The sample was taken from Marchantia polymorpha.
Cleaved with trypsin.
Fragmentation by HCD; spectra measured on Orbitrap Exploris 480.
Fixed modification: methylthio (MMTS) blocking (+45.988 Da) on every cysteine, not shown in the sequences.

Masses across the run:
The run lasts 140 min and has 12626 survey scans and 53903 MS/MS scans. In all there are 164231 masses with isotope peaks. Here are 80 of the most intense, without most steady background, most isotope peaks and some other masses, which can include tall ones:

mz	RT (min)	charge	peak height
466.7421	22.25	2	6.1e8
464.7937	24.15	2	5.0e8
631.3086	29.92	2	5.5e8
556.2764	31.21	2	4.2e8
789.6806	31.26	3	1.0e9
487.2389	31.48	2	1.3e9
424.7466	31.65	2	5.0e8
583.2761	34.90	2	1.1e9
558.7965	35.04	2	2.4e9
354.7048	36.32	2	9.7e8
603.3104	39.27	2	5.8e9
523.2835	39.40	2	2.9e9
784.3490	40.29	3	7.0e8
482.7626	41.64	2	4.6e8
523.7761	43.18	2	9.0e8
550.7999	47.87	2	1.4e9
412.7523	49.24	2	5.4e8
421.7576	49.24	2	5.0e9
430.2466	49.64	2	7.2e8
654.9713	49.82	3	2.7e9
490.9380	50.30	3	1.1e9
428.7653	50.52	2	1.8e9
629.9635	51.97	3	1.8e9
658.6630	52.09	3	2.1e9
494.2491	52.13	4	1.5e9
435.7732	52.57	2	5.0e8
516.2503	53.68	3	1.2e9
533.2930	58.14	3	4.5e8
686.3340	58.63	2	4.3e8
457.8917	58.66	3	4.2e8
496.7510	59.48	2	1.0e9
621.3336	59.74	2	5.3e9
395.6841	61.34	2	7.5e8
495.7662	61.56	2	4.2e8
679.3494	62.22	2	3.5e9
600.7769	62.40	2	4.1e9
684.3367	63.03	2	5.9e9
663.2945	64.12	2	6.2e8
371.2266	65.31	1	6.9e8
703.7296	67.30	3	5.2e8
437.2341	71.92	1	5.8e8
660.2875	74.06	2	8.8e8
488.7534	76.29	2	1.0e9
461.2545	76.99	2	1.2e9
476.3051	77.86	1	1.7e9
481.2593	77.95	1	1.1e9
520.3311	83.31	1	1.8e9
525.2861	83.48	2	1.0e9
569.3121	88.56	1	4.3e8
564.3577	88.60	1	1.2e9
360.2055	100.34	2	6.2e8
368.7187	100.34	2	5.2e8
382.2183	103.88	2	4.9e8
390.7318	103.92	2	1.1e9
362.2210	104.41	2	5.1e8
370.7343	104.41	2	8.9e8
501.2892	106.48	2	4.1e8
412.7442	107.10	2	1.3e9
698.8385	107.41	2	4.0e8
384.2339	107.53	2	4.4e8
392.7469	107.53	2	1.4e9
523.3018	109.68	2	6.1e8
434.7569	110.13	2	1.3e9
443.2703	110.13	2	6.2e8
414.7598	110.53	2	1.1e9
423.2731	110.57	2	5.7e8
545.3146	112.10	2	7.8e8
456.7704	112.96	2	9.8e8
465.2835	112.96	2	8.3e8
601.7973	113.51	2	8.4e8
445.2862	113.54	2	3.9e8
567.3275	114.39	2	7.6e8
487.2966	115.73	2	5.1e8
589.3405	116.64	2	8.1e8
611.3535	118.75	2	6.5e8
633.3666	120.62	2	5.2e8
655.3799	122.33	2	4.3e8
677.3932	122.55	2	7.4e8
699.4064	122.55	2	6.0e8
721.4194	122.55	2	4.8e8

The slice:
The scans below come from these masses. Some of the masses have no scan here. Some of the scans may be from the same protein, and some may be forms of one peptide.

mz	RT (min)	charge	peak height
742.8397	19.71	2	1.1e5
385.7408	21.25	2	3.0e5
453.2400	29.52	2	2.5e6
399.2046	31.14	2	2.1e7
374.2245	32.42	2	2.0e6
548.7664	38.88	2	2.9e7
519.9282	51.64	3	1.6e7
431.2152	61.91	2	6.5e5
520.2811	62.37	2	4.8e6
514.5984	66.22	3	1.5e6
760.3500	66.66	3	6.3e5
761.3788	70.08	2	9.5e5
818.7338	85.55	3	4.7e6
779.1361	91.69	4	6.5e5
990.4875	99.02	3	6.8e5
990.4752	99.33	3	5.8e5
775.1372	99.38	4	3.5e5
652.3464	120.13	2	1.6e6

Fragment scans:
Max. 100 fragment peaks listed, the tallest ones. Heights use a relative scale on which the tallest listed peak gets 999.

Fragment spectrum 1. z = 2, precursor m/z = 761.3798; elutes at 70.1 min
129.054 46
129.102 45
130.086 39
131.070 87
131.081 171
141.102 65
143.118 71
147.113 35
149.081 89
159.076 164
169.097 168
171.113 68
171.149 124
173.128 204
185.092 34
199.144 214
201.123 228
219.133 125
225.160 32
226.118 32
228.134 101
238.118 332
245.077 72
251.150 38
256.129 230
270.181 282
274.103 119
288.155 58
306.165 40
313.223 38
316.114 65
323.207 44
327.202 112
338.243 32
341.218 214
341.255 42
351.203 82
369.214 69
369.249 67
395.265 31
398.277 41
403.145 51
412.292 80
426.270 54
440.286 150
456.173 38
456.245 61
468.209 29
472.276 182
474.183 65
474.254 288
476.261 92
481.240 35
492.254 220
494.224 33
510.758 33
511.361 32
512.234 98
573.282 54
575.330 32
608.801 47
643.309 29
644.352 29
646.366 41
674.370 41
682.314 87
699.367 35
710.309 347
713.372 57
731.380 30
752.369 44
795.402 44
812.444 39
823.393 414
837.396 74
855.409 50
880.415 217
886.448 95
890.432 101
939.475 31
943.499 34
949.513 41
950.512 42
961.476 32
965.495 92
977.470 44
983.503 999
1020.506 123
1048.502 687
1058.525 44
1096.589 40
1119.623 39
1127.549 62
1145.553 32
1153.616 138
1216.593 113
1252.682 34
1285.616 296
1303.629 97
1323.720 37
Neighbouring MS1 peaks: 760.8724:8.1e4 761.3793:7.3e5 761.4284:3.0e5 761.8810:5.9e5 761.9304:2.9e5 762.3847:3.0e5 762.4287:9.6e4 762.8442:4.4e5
Fragment ions: 219.133 is y2 | 306.165 is y3 | 474.254 is y5 | 699.367 is y8 | 812.444 is y9 | 949.513 is y10 | 1119.623 is y12 | 159.076 is b2 | 274.103 is b3 | 403.145 is b4 | 474.183 is b5 | 710.309 is b7 | 823.393 is b8 | 880.415 is b9 | 977.470 is b10 | 1048.502 is b11 | 1145.553 is b12 | 573.282 is b12^2 | 1216.593 is b13 | 608.801 is b13^2 | 1303.629 is b14 | 201.123 is y2-H2O | 288.155 is y3-H2O | 456.245 is y5-H2O | 456.173 is b5-H2O | 1127.549 is b12-H2O | 1285.616 is b14-H2O | 643.309 is b14-H2O^2 | 131.081 is a2 | 682.314 is a7 | 795.402 is a8 | 1020.506 is a11 | 752.369 is prec-H2O^2 | 226.118 is internal-GPA | 238.118 is internal-PAS-H2O | 256.129 is internal-PAS | 316.114 is internal-ADE | 369.214 is internal-PASL | 950.512 is y10 iso1
Putative IDs:
1) SADEAVHIGPAPASLS: 0.99
From: Methylcrotonoyl-CoA carboxylase subunit alpha, mitochondrial (AXG93_3437s1140, A0A176W0T2)

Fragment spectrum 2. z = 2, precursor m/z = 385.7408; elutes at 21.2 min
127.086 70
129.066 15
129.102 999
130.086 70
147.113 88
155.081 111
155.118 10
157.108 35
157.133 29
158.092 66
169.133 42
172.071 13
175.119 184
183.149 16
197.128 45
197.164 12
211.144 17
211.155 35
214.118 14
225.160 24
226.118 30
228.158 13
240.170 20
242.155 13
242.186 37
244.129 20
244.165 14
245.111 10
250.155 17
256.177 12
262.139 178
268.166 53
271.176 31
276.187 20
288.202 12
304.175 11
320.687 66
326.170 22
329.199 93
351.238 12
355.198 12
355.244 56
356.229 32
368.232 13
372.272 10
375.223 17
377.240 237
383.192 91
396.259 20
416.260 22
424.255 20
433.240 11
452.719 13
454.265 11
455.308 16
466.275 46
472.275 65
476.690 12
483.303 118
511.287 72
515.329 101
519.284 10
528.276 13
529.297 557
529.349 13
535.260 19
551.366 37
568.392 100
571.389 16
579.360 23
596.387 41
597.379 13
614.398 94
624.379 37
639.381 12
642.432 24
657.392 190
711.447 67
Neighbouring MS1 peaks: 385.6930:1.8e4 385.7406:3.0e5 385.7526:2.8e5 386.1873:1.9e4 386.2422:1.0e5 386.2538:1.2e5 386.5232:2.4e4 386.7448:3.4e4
Fragment ions: 147.113 is y1 | 262.139 is y2 | 375.223 is y3 | 472.275 is y4 | 529.297 is y5 | 657.392 is y6 | 329.199 is y6^2 | 242.186 is b2 | 396.259 is b4 | 129.102 is y1-H2O | 130.086 is y1-NH3 | 244.129 is y2-H2O | 245.111 is y2-NH3 | 454.265 is y4-H2O | 511.287 is y5-H2O | 639.381 is y6-H2O | 320.687 is y6-NH3^2 | 225.160 is b2-NH3 | 304.175 is b6-NH3^2 | 268.166 is internal-GPI | 326.170 is internal-PID | 383.192 is internal-GPID
Putative IDs:
1) LKGPIDK: 0.99
From: Methylcrotonoyl-CoA carboxylase subunit alpha, mitochondrial (AXG93_3437s1140, A0A176W0T2)

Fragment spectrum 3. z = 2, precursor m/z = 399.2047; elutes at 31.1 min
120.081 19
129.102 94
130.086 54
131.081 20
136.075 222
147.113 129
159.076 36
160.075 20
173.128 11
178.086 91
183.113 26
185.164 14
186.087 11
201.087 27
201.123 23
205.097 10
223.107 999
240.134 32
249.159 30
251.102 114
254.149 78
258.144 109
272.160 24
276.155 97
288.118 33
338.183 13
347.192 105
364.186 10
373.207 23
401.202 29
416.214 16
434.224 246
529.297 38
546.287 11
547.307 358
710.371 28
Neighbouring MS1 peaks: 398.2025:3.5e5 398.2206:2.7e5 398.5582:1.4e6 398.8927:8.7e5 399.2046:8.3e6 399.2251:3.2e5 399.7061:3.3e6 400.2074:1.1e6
Fragment ions: 147.113 is y1 | 276.155 is y2 | 347.192 is y3 | 434.224 is y4 | 547.307 is y5 | 710.371 is y6 | 251.102 is b2 | 364.186 is b3 | 129.102 is y1-H2O | 130.086 is y1-NH3 | 258.144 is y2-H2O | 416.214 is y4-H2O | 529.297 is y5-H2O | 223.107 is a2 | 131.081 is internal-SA-CO | 159.076 is internal-SA | 173.128 is internal-LS-CO | 183.113 is internal-LS-H2O | 201.087 is internal-AE | 201.123 is internal-LS | 254.149 is internal-LSA-H2O | 272.160 is internal-LSA | 288.118 is internal-SAE | 401.202 is internal-LSAE | 136.075 is Imm-Y
Putative IDs:
1) SYLSAEK: 0.99
From: Methylcrotonoyl-CoA carboxylase subunit alpha, mitochondrial (AXG93_3437s1140, A0A176W0T2)

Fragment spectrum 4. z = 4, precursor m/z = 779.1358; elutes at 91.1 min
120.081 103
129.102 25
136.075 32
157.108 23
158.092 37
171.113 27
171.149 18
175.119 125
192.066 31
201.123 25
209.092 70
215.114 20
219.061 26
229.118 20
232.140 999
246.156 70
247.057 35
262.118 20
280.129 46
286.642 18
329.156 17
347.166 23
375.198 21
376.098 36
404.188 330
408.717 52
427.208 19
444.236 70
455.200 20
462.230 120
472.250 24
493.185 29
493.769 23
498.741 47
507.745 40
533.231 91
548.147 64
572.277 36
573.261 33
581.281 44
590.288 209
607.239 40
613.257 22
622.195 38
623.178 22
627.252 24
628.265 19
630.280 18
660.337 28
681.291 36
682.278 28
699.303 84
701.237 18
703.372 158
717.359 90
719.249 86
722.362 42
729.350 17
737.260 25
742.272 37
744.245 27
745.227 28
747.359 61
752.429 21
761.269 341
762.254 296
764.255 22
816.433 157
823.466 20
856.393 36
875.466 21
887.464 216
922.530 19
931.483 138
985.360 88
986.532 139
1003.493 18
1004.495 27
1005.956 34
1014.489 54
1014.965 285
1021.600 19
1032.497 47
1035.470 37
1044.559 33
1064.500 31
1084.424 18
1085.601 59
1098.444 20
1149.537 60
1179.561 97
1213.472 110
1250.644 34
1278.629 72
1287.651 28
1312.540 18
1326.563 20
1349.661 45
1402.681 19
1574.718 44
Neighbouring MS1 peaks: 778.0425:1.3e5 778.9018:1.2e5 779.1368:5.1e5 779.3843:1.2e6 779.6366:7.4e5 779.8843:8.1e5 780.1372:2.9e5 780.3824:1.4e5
Fragment ions: 175.119 is y1 | 246.156 is y2 | 375.198 is y3 | 462.230 is y4 | 590.288 is y5 | 703.372 is y6 | 931.483 is y8 | 1044.559 is y9 | 1287.651 is y11 | 1402.681 is y12 | 1574.718 is y14 | 856.393 is y15^2 | 1014.965 is y18^2 | 1064.500 is y19^2 | 660.337 is b6 | 717.359 is b7 | 816.433 is b8 | 408.717 is b8^2 | 887.464 is b9 | 444.236 is b9^2 | 986.532 is b10 | 493.769 is b10^2 | 1085.601 is b11 | 1149.537 is b22^2 | 157.108 is y1-H2O | 158.092 is y1-NH3 | 573.261 is y5-NH3 | 1005.956 is y18-H2O^2 | 572.277 is b5-NH3 | 286.642 is b5-NH3^2 | 752.429 is b8-CH4SO | 823.466 is b9-CH4SO | 922.530 is b10-CH4SO | 1021.600 is b11-CH4SO | 455.200 is internal-PGYH | 627.252 is internal-PGYHGD | 136.075 is Imm-Y
Putative IDs:
1) KLM[+15.9949]EAAGVAVVPGYHGDDQDIDLLQSEAR: 0.99
From: Methylcrotonoyl-CoA carboxylase subunit alpha, mitochondrial (AXG93_3437s1140, A0A176W0T2)

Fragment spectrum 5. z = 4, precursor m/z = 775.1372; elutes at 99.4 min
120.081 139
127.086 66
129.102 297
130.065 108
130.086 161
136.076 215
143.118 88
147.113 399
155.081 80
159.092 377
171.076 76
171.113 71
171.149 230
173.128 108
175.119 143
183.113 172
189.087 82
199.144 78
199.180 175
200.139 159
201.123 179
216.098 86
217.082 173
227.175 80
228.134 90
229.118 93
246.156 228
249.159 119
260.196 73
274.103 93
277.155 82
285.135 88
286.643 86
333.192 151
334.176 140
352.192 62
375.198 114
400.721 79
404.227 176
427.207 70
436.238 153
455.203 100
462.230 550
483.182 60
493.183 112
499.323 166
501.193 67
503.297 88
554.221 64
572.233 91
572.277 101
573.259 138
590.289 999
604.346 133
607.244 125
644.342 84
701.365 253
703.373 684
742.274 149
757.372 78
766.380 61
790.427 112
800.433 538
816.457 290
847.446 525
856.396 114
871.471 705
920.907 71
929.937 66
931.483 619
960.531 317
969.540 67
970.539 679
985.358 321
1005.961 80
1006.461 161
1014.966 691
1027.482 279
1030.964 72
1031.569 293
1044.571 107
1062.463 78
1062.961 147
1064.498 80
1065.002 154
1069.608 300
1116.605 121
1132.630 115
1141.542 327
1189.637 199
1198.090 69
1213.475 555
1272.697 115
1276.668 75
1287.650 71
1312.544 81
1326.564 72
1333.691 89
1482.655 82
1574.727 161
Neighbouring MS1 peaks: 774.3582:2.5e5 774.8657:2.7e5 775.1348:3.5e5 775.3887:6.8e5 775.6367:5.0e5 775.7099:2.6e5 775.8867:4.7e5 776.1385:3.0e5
Compared with scan 4, the neutral mass is about 15.99 Da lighter. Recurring here: that scan's y6, y8, y9, y11, y14, y15^2, y18^2 and y19^2. Moved by the same mass, divided by the ion's charge: that scan's b6 to 644.342, b7 to 701.365, b8 to 800.433, b8^2 to 400.721, b9 to 871.471.
Fragment ions: 175.119 is y1 | 246.156 is y2 | 375.198 is y3 | 462.230 is y4 | 590.289 is y5 | 703.373 is y6 | 352.192 is y6^2 | 816.457 is y7 | 931.483 is y8 | 1044.571 is y9 | 1287.650 is y11 | 1574.727 is y14 | 856.396 is y15^2 | 1014.966 is y18^2 | 1064.498 is y19^2 | 644.342 is b6 | 701.365 is b7 | 800.433 is b8 | 400.721 is b8^2 | 871.471 is b9 | 436.238 is b9^2 | 970.539 is b10 | 1069.608 is b11 | 1027.482 is b20^2 | 1141.542 is b22^2 | 1198.090 is b23^2 | 572.277 is y5-H2O | 573.259 is y5-NH3 | 286.643 is y5-H2O^2 | 1005.961 is y18-H2O^2 | 1006.461 is y18-NH3^2 | 127.086 is internal-PG-CO | 143.118 is internal-VA-CO | 155.081 is internal-PG | 171.113 is internal-VA | 171.149 is internal-VV-CO | 189.087 is internal-SE-CO | 199.144 is internal-VV | 199.180 is internal-LL-CO | 201.123 is internal-DI-CO | 216.098 is internal-QS | 217.082 is internal-SE | 227.175 is internal-LL | 228.134 is internal-AGV | 229.118 is internal-DI | 455.203 is internal-PGYH | 136.076 is Imm-Y | 1065.002 is y19^2 iso1
Putative IDs:
1) KLMEAAGVAVVPGYHGDDQDIDLLQSEAR: 0.99
From: Methylcrotonoyl-CoA carboxylase subunit alpha, mitochondrial (AXG93_3437s1140, A0A176W0T2)
Probable co-eluting peptide: IYGVFDNQLPAALK [z=2] - 147.113 is y1 | 260.196 is y2 | 277.155 is b2 | 334.176 is b3 | 499.323 is y5 | 969.540 is y9 | 1116.605 is y10 | 1272.697 is y12

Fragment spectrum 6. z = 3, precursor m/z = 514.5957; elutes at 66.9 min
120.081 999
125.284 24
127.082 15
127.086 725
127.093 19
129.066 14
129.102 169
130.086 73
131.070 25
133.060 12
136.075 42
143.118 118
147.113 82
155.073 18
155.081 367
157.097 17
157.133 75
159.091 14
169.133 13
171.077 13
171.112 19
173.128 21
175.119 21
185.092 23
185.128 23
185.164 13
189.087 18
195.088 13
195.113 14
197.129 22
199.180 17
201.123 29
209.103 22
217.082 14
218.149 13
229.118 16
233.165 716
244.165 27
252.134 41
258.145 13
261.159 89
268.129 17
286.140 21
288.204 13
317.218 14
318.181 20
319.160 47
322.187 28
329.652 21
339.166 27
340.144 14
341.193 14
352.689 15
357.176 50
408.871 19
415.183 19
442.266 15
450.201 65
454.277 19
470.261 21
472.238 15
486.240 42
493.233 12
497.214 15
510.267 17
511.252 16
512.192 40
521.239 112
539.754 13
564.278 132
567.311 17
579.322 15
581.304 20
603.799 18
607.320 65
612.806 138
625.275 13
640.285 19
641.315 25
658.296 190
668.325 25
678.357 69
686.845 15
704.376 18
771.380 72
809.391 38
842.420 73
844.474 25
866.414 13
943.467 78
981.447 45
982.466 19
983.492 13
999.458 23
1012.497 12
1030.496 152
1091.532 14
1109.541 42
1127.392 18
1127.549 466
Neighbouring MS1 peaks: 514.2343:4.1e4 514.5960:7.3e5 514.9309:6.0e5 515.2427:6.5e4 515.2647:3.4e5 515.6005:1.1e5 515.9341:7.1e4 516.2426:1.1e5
Fragment ions: 147.113 is y1 | 319.160 is y3 | 450.201 is y4 | 521.239 is y5 | 658.296 is y6 | 329.652 is y6^2 | 771.380 is y7 | 842.420 is y8 | 943.467 is y9 | 472.238 is y9^2 | 1030.496 is y10 | 1127.549 is y11 | 564.278 is y11^2 | 612.806 is y12^2 | 408.871 is y12^3 | 641.315 is y13^2 | 261.159 is b2 | 318.181 is b3 | 129.102 is y1-H2O | 130.086 is y1-NH3 | 640.285 is y6-H2O | 1012.497 is y10-H2O | 1109.541 is y11-H2O | 603.799 is y12-H2O^2 | 581.304 is b6-H2O | 233.165 is a2 | 127.086 is internal-GP-CO | 143.118 is internal-IG-CO | 155.081 is internal-GP | 157.097 is internal-PS-CO | 157.133 is internal-AI-CO | 171.077 is internal-ST-H2O | 171.112 is internal-IG | 185.092 is internal-PS | 185.128 is internal-AI | 189.087 is internal-ST | 195.113 is internal-PP | 209.103 is internal-HA | 252.134 is internal-GPP | 268.129 is internal-PST-H2O | 286.140 is internal-PST | 322.187 is internal-AIH | 339.166 is internal-GPPS | 340.144 is internal-HAM | 357.176 is internal-PSTA | 470.261 is internal-PSTAI | 567.311 is internal-PPSTAI | 607.320 is internal-PSTAIH | 120.081 is Imm-F
Putative IDs:
1) FIGPPSTAIHAMGDK: 0.99
From: Methylcrotonoyl-CoA carboxylase subunit alpha, mitochondrial (AXG93_3437s1140, A0A176W0T2)

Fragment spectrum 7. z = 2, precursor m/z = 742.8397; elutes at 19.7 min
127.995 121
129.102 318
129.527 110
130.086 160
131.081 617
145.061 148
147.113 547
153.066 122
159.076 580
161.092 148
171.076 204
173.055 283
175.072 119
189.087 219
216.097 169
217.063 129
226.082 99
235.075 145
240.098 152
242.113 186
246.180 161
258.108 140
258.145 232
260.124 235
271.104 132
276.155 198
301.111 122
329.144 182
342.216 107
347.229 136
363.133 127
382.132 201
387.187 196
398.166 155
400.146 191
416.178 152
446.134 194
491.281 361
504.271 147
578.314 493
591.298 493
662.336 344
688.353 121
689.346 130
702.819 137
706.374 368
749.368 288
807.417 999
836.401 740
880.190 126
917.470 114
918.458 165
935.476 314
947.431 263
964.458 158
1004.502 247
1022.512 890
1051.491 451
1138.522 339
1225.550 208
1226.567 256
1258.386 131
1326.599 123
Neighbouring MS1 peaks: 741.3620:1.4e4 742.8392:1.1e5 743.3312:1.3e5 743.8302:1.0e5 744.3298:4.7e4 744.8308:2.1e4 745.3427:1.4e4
Fragment ions: 147.113 is y1 | 276.155 is y2 | 504.271 is y4 | 591.298 is y5 | 662.336 is y6 | 749.368 is y7 | 836.401 is y8 | 964.458 is y9 | 1051.491 is y10 | 1138.522 is y11 | 1225.550 is y12 | 1326.599 is y13 | 159.076 is b2 | 260.124 is b3 | 129.102 is y1-H2O | 130.086 is y1-NH3 | 258.145 is y2-H2O | 387.187 is y3-H2O | 947.431 is y9-NH3 | 242.113 is b3-H2O | 329.144 is b4-H2O | 416.178 is b5-H2O | 131.081 is a2 | 161.092 is internal-TS-CO | 171.076 is internal-TS-H2O | 175.072 is internal-SS | 189.087 is internal-TS | 216.097 is internal-SQ
Putative IDs:
1) SATSSSQSSASVEEK: 0.99
From: Methylcrotonoyl-CoA carboxylase subunit alpha, mitochondrial (AXG93_3437s1140, A0A176W0T2)

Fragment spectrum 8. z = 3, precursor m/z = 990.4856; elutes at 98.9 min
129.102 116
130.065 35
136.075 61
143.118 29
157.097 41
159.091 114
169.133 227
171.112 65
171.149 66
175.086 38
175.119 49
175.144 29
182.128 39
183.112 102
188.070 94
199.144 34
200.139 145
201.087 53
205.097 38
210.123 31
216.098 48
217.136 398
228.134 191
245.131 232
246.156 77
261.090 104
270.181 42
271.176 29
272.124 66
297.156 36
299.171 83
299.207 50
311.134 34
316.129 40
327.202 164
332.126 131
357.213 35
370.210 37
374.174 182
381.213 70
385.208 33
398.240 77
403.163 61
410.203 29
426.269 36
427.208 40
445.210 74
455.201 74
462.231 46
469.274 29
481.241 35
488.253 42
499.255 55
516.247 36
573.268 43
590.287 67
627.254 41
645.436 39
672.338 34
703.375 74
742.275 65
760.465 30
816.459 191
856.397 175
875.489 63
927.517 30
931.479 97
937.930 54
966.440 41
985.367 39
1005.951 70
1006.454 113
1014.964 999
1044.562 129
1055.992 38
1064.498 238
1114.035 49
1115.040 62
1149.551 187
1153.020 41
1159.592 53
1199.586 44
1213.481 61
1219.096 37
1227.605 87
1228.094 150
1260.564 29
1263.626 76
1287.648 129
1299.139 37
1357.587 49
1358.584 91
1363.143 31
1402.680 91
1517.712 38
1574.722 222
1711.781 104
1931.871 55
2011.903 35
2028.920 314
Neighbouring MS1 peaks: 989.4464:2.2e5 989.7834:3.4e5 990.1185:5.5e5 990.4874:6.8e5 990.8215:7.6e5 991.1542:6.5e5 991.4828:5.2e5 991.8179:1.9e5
Compared with scan 5, this peptide measures about 128.08 Da lighter. The peaks in common include that scan's y7, y8, y9, y11, y14, y15^2, y18^2 and y19^2. Shifted by that mass: that scan's b6 to 516.247 (b5 here), b7 to 573.268 (b6 here), b8 to 672.338 (b7 here).
Fragment ions: 175.119 is y1 | 246.156 is y2 | 462.231 is y4 | 590.287 is y5 | 703.375 is y6 | 816.459 is y7 | 931.479 is y8 | 1044.562 is y9 | 1159.592 is y10 | 1287.648 is y11 | 1402.680 is y12 | 1517.712 is y13 | 1574.722 is y14 | 1711.781 is y15 | 856.397 is y15^2 | 937.930 is y16^2 | 1931.871 is y17 | 966.440 is y17^2 | 2028.920 is y18 | 1014.964 is y18^2 | 1064.498 is y19^2 | 1114.035 is y20^2 | 1149.551 is y21^2 | 1227.605 is y23^2 | 1363.143 is y26^2 | 245.131 is b2 | 374.174 is b3 | 445.210 is b4 | 516.247 is b5 | 573.268 is b6 | 672.338 is b7 | 2011.903 is y18-NH3 | 1005.951 is y18-H2O^2 | 1006.454 is y18-NH3^2 | 1055.992 is y19-NH3^2 | 1219.096 is y23-NH3^2 | 217.136 is a2 | 488.253 is a5 | 129.102 is internal-GV-CO | 143.118 is internal-VA-CO | 157.097 is internal-GV | 171.112 is internal-VA | 171.149 is internal-VV-CO | 199.144 is internal-VV | 201.087 is internal-EA | 216.098 is internal-QS | 228.134 is internal-AGV | 261.090 is internal-ME | 270.181 is internal-VAV | 272.124 is internal-EAA | 299.171 is internal-AAGV | 327.202 is internal-GVAV | 332.126 is internal-MEA | 403.163 is internal-MEAA | 455.201 is internal-PGYH | 627.254 is internal-PGYHGD | 136.075 is Imm-Y
Putative IDs:
1) LMEAAGVAVVPGYHGDDQDIDLLQSEAR: 0.90
From: Methylcrotonoyl-CoA carboxylase subunit alpha, mitochondrial (AXG93_3437s1140, A0A176W0T2)

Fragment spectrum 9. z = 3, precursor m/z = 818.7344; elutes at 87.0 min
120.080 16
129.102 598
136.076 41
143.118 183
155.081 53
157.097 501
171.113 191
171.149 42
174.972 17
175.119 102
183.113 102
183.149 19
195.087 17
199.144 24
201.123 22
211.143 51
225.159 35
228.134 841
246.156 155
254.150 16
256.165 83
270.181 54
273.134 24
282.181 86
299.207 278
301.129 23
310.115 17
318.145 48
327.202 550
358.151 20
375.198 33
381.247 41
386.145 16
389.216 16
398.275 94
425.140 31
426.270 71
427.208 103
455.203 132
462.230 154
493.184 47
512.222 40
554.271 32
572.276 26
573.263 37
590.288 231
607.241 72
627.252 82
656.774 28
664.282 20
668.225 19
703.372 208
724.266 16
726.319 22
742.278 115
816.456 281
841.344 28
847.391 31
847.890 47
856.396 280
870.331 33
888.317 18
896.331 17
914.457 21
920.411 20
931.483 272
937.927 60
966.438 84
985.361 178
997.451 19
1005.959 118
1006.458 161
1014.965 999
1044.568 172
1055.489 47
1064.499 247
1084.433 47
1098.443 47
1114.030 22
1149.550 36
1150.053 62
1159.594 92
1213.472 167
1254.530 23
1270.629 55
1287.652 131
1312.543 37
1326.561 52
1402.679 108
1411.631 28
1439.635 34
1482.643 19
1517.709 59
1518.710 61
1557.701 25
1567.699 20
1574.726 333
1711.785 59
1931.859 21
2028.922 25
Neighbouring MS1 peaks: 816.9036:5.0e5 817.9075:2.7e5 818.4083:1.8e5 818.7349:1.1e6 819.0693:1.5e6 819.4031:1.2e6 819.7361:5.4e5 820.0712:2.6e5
Against scan 8, this peptide measures about 515.25 Da lighter. Recurring here: that scan's y16^2, y17, y17^2, y18, y18^2, y19^2, y20^2 and y21^2.
Fragment ions: 175.119 is y1 | 246.156 is y2 | 375.198 is y3 | 462.230 is y4 | 590.288 is y5 | 703.372 is y6 | 816.456 is y7 | 931.483 is y8 | 1044.568 is y9 | 1159.594 is y10 | 1287.652 is y11 | 1402.679 is y12 | 1517.709 is y13 | 1574.726 is y14 | 1711.785 is y15 | 856.396 is y15^2 | 937.927 is y16^2 | 1931.859 is y17 | 966.438 is y17^2 | 2028.922 is y18 | 1014.965 is y18^2 | 1064.499 is y19^2 | 1114.030 is y20^2 | 1149.550 is y21^2 | 157.097 is b2 | 228.134 is b3 | 327.202 is b4 | 426.270 is b5 | 572.276 is y5-H2O | 573.263 is y5-NH3 | 914.457 is y8-NH3 | 1270.629 is y11-NH3 | 1557.701 is y14-NH3 | 847.391 is y15-H2O^2 | 847.890 is y15-NH3^2 | 1005.959 is y18-H2O^2 | 1006.458 is y18-NH3^2 | 1055.489 is y19-H2O^2 | 129.102 is a2 | 299.207 is a4 | 398.275 is a5 | 143.118 is internal-VA-CO | 155.081 is internal-PG | 171.113 is internal-VA | 171.149 is internal-VV-CO | 195.087 is internal-HG | 199.144 is internal-VV | 254.150 is internal-VPG | 270.181 is internal-VAV | 273.134 is internal-YH-CO | 301.129 is internal-YH | 310.115 is internal-HGD | 318.145 is internal-PGY | 358.151 is internal-GYH | 425.140 is internal-HGDD | 455.203 is internal-PGYH | 512.222 is internal-PGYHG | 627.252 is internal-PGYHGD | 136.076 is Imm-Y | 1150.053 is y21^2 iso1 | 1518.710 is y13 iso1
Putative IDs:
1) GVAVVPGYHGDDQDIDLLQSEAR: 0.99
From: Methylcrotonoyl-CoA carboxylase subunit alpha, mitochondrial (AXG93_3437s1140, A0A176W0T2)

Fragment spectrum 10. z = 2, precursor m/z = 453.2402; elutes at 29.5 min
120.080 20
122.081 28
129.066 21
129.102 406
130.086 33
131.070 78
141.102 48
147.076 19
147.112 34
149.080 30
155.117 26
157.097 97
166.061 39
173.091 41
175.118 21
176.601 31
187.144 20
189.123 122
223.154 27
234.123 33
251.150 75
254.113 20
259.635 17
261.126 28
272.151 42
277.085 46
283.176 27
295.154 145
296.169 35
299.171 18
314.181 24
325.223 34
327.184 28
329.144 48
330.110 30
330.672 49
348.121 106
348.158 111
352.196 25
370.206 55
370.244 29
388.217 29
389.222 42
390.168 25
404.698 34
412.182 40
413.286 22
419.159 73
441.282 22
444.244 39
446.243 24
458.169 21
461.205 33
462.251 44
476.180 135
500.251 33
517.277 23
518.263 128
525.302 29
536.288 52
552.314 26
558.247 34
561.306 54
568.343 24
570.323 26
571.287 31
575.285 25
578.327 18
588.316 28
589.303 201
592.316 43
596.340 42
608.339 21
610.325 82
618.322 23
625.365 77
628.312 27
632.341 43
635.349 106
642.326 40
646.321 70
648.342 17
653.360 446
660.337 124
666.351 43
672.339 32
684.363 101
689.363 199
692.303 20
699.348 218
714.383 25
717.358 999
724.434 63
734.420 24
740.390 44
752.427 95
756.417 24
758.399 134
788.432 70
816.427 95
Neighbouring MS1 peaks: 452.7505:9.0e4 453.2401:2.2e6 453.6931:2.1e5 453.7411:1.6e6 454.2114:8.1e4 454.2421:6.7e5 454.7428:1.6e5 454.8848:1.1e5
Compared with scan 4, the neutral mass is about 2208.05 Da lighter. Shared peaks include that scan's b6, b7 and b8.
Fragment ions: 189.123 is y2 | 388.217 is y5 | 389.222 is b3 | 518.263 is b4 | 259.635 is b4^2 | 589.303 is b5 | 295.154 is b5^2 | 660.337 is b6 | 330.672 is b6^2 | 717.358 is b7 | 816.427 is b8 | 299.171 is y4-H2O | 325.223 is b3-CH4SO | 500.251 is b4-H2O | 525.302 is b5-CH4SO | 571.287 is b5-H2O | 596.340 is b6-CH4SO | 642.326 is b6-H2O | 653.360 is b7-CH4SO | 699.348 is b7-H2O | 752.427 is b8-CH4SO | 561.306 is a5 | 632.341 is a6 | 689.363 is a7 | 788.432 is a8 | 329.144 is internal-EAAG | 330.110 is internal-M[+15.9949]EA-H2O | 348.121 is internal-M[+15.9949]EA | 390.168 is internal-LM[+15.9949]E | 419.159 is internal-M[+15.9949]EAA | 461.205 is internal-LM[+15.9949]EA
Putative IDs:
1) KLM[+15.9949]EAAGVA: 0.99
From: Methylcrotonoyl-CoA carboxylase subunit alpha, mitochondrial (AXG93_3437s1140, A0A176W0T2)

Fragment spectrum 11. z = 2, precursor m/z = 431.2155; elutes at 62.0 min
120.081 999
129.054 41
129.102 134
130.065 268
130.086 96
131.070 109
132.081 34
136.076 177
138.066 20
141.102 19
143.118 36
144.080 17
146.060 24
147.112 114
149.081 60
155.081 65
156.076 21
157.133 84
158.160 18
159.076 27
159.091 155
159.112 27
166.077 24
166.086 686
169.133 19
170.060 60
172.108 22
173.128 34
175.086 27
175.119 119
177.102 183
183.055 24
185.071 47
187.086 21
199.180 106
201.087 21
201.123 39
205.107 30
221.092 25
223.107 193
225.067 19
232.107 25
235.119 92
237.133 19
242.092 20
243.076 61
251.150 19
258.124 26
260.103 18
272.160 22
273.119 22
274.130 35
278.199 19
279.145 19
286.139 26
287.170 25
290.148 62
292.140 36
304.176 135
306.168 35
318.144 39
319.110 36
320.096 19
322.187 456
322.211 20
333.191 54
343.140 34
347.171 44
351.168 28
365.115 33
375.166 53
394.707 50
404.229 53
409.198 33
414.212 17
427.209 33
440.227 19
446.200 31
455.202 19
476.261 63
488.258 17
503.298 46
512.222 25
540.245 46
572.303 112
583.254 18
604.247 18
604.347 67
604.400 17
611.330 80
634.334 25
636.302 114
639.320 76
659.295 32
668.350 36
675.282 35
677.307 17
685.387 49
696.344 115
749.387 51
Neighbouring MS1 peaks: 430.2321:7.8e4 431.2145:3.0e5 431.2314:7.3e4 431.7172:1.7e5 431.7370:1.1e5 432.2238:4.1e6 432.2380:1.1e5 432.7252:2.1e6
Fragment ions: 166.086 is y1 | 223.107 is y2 | 540.245 is y5 | 677.307 is y6 | 322.187 is b3 | 476.261 is b5 | 639.320 is b6 | 696.344 is b7 | 304.176 is b3-H2O | 157.133 is a2 | 611.330 is a6 | 668.350 is a7 | 155.081 is internal-PG | 221.092 is internal-GY | 235.119 is internal-HP | 251.150 is internal-IH | 292.140 is internal-HPG | 318.144 is internal-PGY | 375.166 is internal-PGYG | 455.202 is internal-HPGY | 120.081 is Imm-F | 136.076 is Imm-Y
Putative IDs:
1) AIHPGYGF: 0.90
From: Methylcrotonoyl-CoA carboxylase subunit alpha, mitochondrial (AXG93_3437s1140, A0A176W0T2)

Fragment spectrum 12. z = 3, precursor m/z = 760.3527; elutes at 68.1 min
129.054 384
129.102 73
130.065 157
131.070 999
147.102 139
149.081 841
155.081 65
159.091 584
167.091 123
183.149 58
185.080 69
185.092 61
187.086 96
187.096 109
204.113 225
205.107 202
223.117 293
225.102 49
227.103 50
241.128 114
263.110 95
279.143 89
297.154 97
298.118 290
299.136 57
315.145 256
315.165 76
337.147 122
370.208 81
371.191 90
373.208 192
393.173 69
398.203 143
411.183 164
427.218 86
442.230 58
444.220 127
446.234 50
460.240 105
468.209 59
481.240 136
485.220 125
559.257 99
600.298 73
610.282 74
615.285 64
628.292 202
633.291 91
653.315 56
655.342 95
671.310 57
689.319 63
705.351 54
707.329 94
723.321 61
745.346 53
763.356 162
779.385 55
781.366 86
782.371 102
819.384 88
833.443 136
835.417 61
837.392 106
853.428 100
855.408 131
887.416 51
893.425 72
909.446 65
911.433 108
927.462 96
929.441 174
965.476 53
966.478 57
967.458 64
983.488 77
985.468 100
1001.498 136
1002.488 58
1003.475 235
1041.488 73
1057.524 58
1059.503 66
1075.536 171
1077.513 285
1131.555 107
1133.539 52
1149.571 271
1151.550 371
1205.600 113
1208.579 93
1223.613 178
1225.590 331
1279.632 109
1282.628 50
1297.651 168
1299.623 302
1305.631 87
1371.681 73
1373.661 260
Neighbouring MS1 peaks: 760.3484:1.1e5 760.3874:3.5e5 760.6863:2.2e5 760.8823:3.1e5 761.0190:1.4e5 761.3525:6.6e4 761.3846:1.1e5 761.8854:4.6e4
Fragment ions: none made
Putative IDs: not identified

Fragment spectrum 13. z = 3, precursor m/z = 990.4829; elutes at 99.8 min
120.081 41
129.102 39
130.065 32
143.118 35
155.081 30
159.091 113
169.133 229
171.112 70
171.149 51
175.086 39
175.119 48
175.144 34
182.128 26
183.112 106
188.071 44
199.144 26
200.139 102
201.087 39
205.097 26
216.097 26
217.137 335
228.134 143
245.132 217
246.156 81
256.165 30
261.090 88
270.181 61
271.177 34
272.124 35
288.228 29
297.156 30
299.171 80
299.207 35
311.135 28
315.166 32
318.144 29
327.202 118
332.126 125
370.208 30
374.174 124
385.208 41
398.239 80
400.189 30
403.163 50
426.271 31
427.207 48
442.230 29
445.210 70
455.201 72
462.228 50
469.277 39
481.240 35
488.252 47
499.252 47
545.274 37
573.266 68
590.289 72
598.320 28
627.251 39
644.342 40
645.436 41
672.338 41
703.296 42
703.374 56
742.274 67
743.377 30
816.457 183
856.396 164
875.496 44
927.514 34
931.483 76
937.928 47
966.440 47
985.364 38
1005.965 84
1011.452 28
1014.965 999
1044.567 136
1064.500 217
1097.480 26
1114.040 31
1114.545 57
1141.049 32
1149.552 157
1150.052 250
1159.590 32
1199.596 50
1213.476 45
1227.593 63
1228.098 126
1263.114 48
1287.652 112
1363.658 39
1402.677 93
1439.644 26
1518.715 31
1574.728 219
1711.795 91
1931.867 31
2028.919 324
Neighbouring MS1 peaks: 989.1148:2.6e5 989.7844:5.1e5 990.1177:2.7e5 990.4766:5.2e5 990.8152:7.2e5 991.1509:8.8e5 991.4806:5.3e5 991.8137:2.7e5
Same precursor as scan 8. The peaks in common include that scan's y17, y17^2, y18, y18^2, y19^2, y20^2, y21^2 and y23^2.
Fragment ions: 175.119 is y1 | 246.156 is y2 | 462.228 is y4 | 590.289 is y5 | 703.374 is y6 | 816.457 is y7 | 931.483 is y8 | 1044.567 is y9 | 1159.590 is y10 | 1287.652 is y11 | 1402.677 is y12 | 1574.728 is y14 | 1711.795 is y15 | 856.396 is y15^2 | 937.928 is y16^2 | 1931.867 is y17 | 966.440 is y17^2 | 2028.919 is y18 | 1014.965 is y18^2 | 1064.500 is y19^2 | 1114.040 is y20^2 | 1149.552 is y21^2 | 1227.593 is y23^2 | 1263.114 is y24^2 | 245.132 is b2 | 374.174 is b3 | 445.210 is b4 | 573.266 is b6 | 672.338 is b7 | 743.377 is b8 | 1005.965 is y18-H2O^2 | 1141.049 is y21-NH3^2 | 217.137 is a2 | 545.274 is a6 | 644.342 is a7 | 143.118 is internal-VA-CO | 155.081 is internal-PG | 171.112 is internal-VA | 171.149 is internal-VV-CO | 199.144 is internal-VV | 201.087 is internal-EA | 216.097 is internal-QS | 228.134 is internal-AGV | 261.090 is internal-ME | 270.181 is internal-VAV | 272.124 is internal-EAA | 299.171 is internal-AAGV | 318.144 is internal-PGY | 327.202 is internal-GVAV | 332.126 is internal-MEA | 403.163 is internal-MEAA | 455.201 is internal-PGYH | 627.251 is internal-PGYHGD | 1114.545 is y20^2 iso1 | 1150.052 is y21^2 iso1 | 1228.098 is y23^2 iso1
Putative IDs:
1) LMEAAGVAVVPGYHGDDQDIDLLQSEAR: 0.99
From: Methylcrotonoyl-CoA carboxylase subunit alpha, mitochondrial (AXG93_3437s1140, A0A176W0T2)

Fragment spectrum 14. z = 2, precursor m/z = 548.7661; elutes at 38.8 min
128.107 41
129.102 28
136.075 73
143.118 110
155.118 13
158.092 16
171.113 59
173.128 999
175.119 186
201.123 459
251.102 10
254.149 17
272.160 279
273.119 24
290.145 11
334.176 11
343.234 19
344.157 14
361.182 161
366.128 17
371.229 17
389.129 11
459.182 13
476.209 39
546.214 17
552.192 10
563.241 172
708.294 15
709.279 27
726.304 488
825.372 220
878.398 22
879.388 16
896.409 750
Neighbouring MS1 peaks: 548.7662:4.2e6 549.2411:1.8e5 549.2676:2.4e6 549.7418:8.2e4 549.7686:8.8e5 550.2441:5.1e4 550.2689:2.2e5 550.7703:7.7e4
Fragment ions: 175.119 is y1 | 290.145 is y2 | 361.182 is y3 | 476.209 is y4 | 563.241 is y5 | 726.304 is y6 | 825.372 is y7 | 896.409 is y8 | 201.123 is b2 | 272.160 is b3 | 371.229 is b4 | 158.092 is y1-NH3 | 273.119 is y2-NH3 | 344.157 is y3-NH3 | 459.182 is y4-NH3 | 546.214 is y5-NH3 | 708.294 is y6-H2O | 709.279 is y6-NH3 | 878.398 is y8-H2O | 879.388 is y8-NH3 | 254.149 is b3-H2O | 173.128 is a2 | 343.234 is a4 | 143.118 is internal-VA-CO | 171.113 is internal-VA | 251.102 is internal-YS | 334.176 is internal-AVY | 366.128 is internal-YSD | 389.129 is internal-SDAD | 136.075 is Imm-Y
Putative IDs:
1) TVAVYSDADR: 0.99
From: Methylcrotonoyl-CoA carboxylase subunit alpha, mitochondrial (AXG93_3437s1140, A0A176W0T2)

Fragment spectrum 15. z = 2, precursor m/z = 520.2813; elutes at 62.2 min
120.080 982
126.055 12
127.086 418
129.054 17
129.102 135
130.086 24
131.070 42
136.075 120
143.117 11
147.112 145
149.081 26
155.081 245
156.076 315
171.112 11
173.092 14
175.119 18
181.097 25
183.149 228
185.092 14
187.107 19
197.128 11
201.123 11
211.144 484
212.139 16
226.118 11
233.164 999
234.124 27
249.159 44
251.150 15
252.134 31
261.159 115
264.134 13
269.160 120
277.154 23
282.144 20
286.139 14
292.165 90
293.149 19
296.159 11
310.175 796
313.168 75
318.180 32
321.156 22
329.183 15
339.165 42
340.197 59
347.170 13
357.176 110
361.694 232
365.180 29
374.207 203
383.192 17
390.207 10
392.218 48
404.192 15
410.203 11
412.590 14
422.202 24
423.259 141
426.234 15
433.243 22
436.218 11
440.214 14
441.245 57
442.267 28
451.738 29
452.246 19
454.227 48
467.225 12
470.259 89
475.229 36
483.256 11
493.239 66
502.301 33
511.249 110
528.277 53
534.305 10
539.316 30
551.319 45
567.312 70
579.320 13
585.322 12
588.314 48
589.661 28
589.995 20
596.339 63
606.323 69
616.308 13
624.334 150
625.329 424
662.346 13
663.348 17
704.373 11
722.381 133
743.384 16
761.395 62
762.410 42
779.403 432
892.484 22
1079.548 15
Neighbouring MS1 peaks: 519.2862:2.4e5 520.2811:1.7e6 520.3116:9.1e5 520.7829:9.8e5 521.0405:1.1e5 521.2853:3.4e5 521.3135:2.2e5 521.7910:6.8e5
Relative to scan 6, this peptide measures about 502.22 Da lighter. Shared peaks include scan 6's b2 and b3. Shifted by that mass: scan 6's y6 to 156.076 (y1 here), y7 to 269.160 (y2 here), y8 to 340.197 (y3 here), y9 to 441.245 (y4 here), y10 to 528.277 (y5 here).
Fragment ions: 156.076 is y1 | 269.160 is y2 | 340.197 is y3 | 441.245 is y4 | 528.277 is y5 | 625.329 is y6 | 313.168 is y6^2 | 722.381 is y7 | 361.694 is y7^2 | 779.403 is y8 | 390.207 is y8^2 | 892.484 is y9 | 261.159 is b2 | 318.180 is b3 | 251.150 is y2-H2O | 704.373 is y7-H2O | 761.395 is y8-H2O | 233.164 is a2 | 127.086 is internal-GP-CO | 143.117 is internal-IG-CO | 155.081 is internal-GP | 171.112 is internal-IG | 173.092 is internal-TA | 185.092 is internal-PS | 252.134 is internal-GPP | 264.134 is internal-PPS-H2O | 282.144 is internal-PPS | 286.139 is internal-PST | 339.165 is internal-GPPS | 357.176 is internal-PSTA | 383.192 is internal-PPST | 454.227 is internal-PPSTA | 470.259 is internal-PSTAI | 567.312 is internal-PPSTAI | 120.080 is Imm-F
Putative IDs:
1) FIGPPSTAIH: 0.99
From: Methylcrotonoyl-CoA carboxylase subunit alpha, mitochondrial (AXG93_3437s1140, A0A176W0T2)

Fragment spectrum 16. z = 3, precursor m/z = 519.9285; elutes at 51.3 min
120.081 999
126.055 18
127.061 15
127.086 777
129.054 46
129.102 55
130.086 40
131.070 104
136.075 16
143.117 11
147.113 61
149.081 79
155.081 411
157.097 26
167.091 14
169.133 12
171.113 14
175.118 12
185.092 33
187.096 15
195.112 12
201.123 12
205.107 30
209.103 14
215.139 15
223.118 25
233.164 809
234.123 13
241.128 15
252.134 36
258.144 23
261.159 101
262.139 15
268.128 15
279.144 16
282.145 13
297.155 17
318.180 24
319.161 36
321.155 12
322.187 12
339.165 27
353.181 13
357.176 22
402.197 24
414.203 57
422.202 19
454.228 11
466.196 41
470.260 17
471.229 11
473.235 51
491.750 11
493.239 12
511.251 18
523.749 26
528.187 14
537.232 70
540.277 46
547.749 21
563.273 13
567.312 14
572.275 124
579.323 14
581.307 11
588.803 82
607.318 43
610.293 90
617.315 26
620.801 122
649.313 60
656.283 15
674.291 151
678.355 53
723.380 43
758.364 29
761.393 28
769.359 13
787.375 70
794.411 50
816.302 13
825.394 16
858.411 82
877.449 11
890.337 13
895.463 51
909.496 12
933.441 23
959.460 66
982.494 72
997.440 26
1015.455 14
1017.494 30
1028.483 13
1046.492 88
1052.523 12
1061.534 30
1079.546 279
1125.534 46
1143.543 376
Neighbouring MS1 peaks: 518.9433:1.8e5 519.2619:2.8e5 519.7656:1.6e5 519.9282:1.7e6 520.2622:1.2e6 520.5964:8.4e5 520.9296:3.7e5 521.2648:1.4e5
Against scan 6, the neutral mass is about 16.00 Da heavier. The peaks in common include scan 6's b2, b3, y1 and y3. Shifted by that mass: that scan's y4 to 466.196, y5 to 537.232, y6 to 674.291, y7 to 787.375, y8 to 858.411.
Fragment ions: 147.113 is y1 | 262.139 is y2 | 319.161 is y3 | 466.196 is y4 | 537.232 is y5 | 674.291 is y6 | 787.375 is y7 | 858.411 is y8 | 959.460 is y9 | 1046.492 is y10 | 523.749 is y10^2 | 1143.543 is y11 | 572.275 is y11^2 | 620.801 is y12^2 | 414.203 is y12^3 | 649.313 is y13^2 | 261.159 is b2 | 318.180 is b3 | 129.102 is y1-H2O | 130.086 is y1-NH3 | 402.197 is y4-CH4SO | 473.235 is y5-CH4SO | 610.293 is y6-CH4SO | 656.283 is y6-H2O | 723.380 is y7-CH4SO | 769.359 is y7-H2O | 794.411 is y8-CH4SO | 895.463 is y9-CH4SO | 471.229 is y9-H2O^2 | 982.494 is y10-CH4SO | 1028.483 is y10-H2O | 491.750 is y10-CH4SO^2 | 1079.546 is y11-CH4SO | 1125.534 is y11-H2O | 540.277 is y11-CH4SO^2 | 563.273 is y11-H2O^2 | 588.803 is y12-CH4SO^2 | 617.315 is y13-CH4SO^2 | 581.307 is b6-H2O | 233.164 is a2 | 127.086 is internal-GP-CO | 143.117 is internal-IG-CO | 155.081 is internal-GP | 157.097 is internal-PS-CO | 171.113 is internal-IG | 185.092 is internal-PS | 195.112 is internal-PP | 209.103 is internal-HA | 252.134 is internal-GPP | 282.145 is internal-PPS | 322.187 is internal-AIH | 339.165 is internal-GPPS | 357.176 is internal-PSTA | 454.228 is internal-PPSTA | 470.260 is internal-PSTAI | 567.312 is internal-PPSTAI | 607.318 is internal-PSTAIH | 120.081 is Imm-F
Putative IDs:
1) FIGPPSTAIHAM[+15.9949]GDK: 0.99
From: Methylcrotonoyl-CoA carboxylase subunit alpha, mitochondrial (AXG93_3437s1140, A0A176W0T2)

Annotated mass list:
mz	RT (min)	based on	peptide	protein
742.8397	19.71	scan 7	SATSSSQSSASVEEK	Methylcrotonoyl-CoA carboxylase subunit alpha, mitochondrial (A0A176W0T2)
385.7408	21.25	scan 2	LKGPIDK	Methylcrotonoyl-CoA carboxylase subunit alpha, mitochondrial (A0A176W0T2)
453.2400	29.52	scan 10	KLM[+15.9949]EAAGVA	Methylcrotonoyl-CoA carboxylase subunit alpha, mitochondrial (A0A176W0T2)
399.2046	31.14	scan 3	SYLSAEK	Methylcrotonoyl-CoA carboxylase subunit alpha, mitochondrial (A0A176W0T2)
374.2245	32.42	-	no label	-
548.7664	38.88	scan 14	TVAVYSDADR	Methylcrotonoyl-CoA carboxylase subunit alpha, mitochondrial (A0A176W0T2)
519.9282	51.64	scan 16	FIGPPSTAIHAM[+15.9949]GDK	Methylcrotonoyl-CoA carboxylase subunit alpha, mitochondrial (A0A176W0T2)
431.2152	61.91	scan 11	AIHPGYGF	Methylcrotonoyl-CoA carboxylase subunit alpha, mitochondrial (A0A176W0T2)
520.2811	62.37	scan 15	FIGPPSTAIH	Methylcrotonoyl-CoA carboxylase subunit alpha, mitochondrial (A0A176W0T2)
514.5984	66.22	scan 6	FIGPPSTAIHAMGDK	Methylcrotonoyl-CoA carboxylase subunit alpha, mitochondrial (A0A176W0T2)
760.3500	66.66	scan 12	no label	-
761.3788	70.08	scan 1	SADEAVHIGPAPASLS	Methylcrotonoyl-CoA carboxylase subunit alpha, mitochondrial (A0A176W0T2)
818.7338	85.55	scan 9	GVAVVPGYHGDDQDIDLLQSEAR	Methylcrotonoyl-CoA carboxylase subunit alpha, mitochondrial (A0A176W0T2)
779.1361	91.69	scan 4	KLM[+15.9949]EAAGVAVVPGYHGDDQDIDLLQSEAR	Methylcrotonoyl-CoA carboxylase subunit alpha, mitochondrial (A0A176W0T2)
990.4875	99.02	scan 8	LMEAAGVAVVPGYHGDDQDIDLLQSEAR	Methylcrotonoyl-CoA carboxylase subunit alpha, mitochondrial (A0A176W0T2)
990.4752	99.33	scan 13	LMEAAGVAVVPGYHGDDQDIDLLQSEAR	Methylcrotonoyl-CoA carboxylase subunit alpha, mitochondrial (A0A176W0T2)
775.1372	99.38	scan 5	KLMEAAGVAVVPGYHGDDQDIDLLQSEAR	Methylcrotonoyl-CoA carboxylase subunit alpha, mitochondrial (A0A176W0T2)
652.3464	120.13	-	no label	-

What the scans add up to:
- Scans 1, 2, 3, 4, 5, 6, 7, 8, 9, 10, 11, 13, 14, 15 and 16: 12 peptides of Methylcrotonoyl-CoA carboxylase subunit alpha, mitochondrial (AXG93_3437s1140, A0A176W0T2). These scans cover residues 58-79, 103-112, 119-140, 152-159, 177-191 and 196-224 of its 803 residues.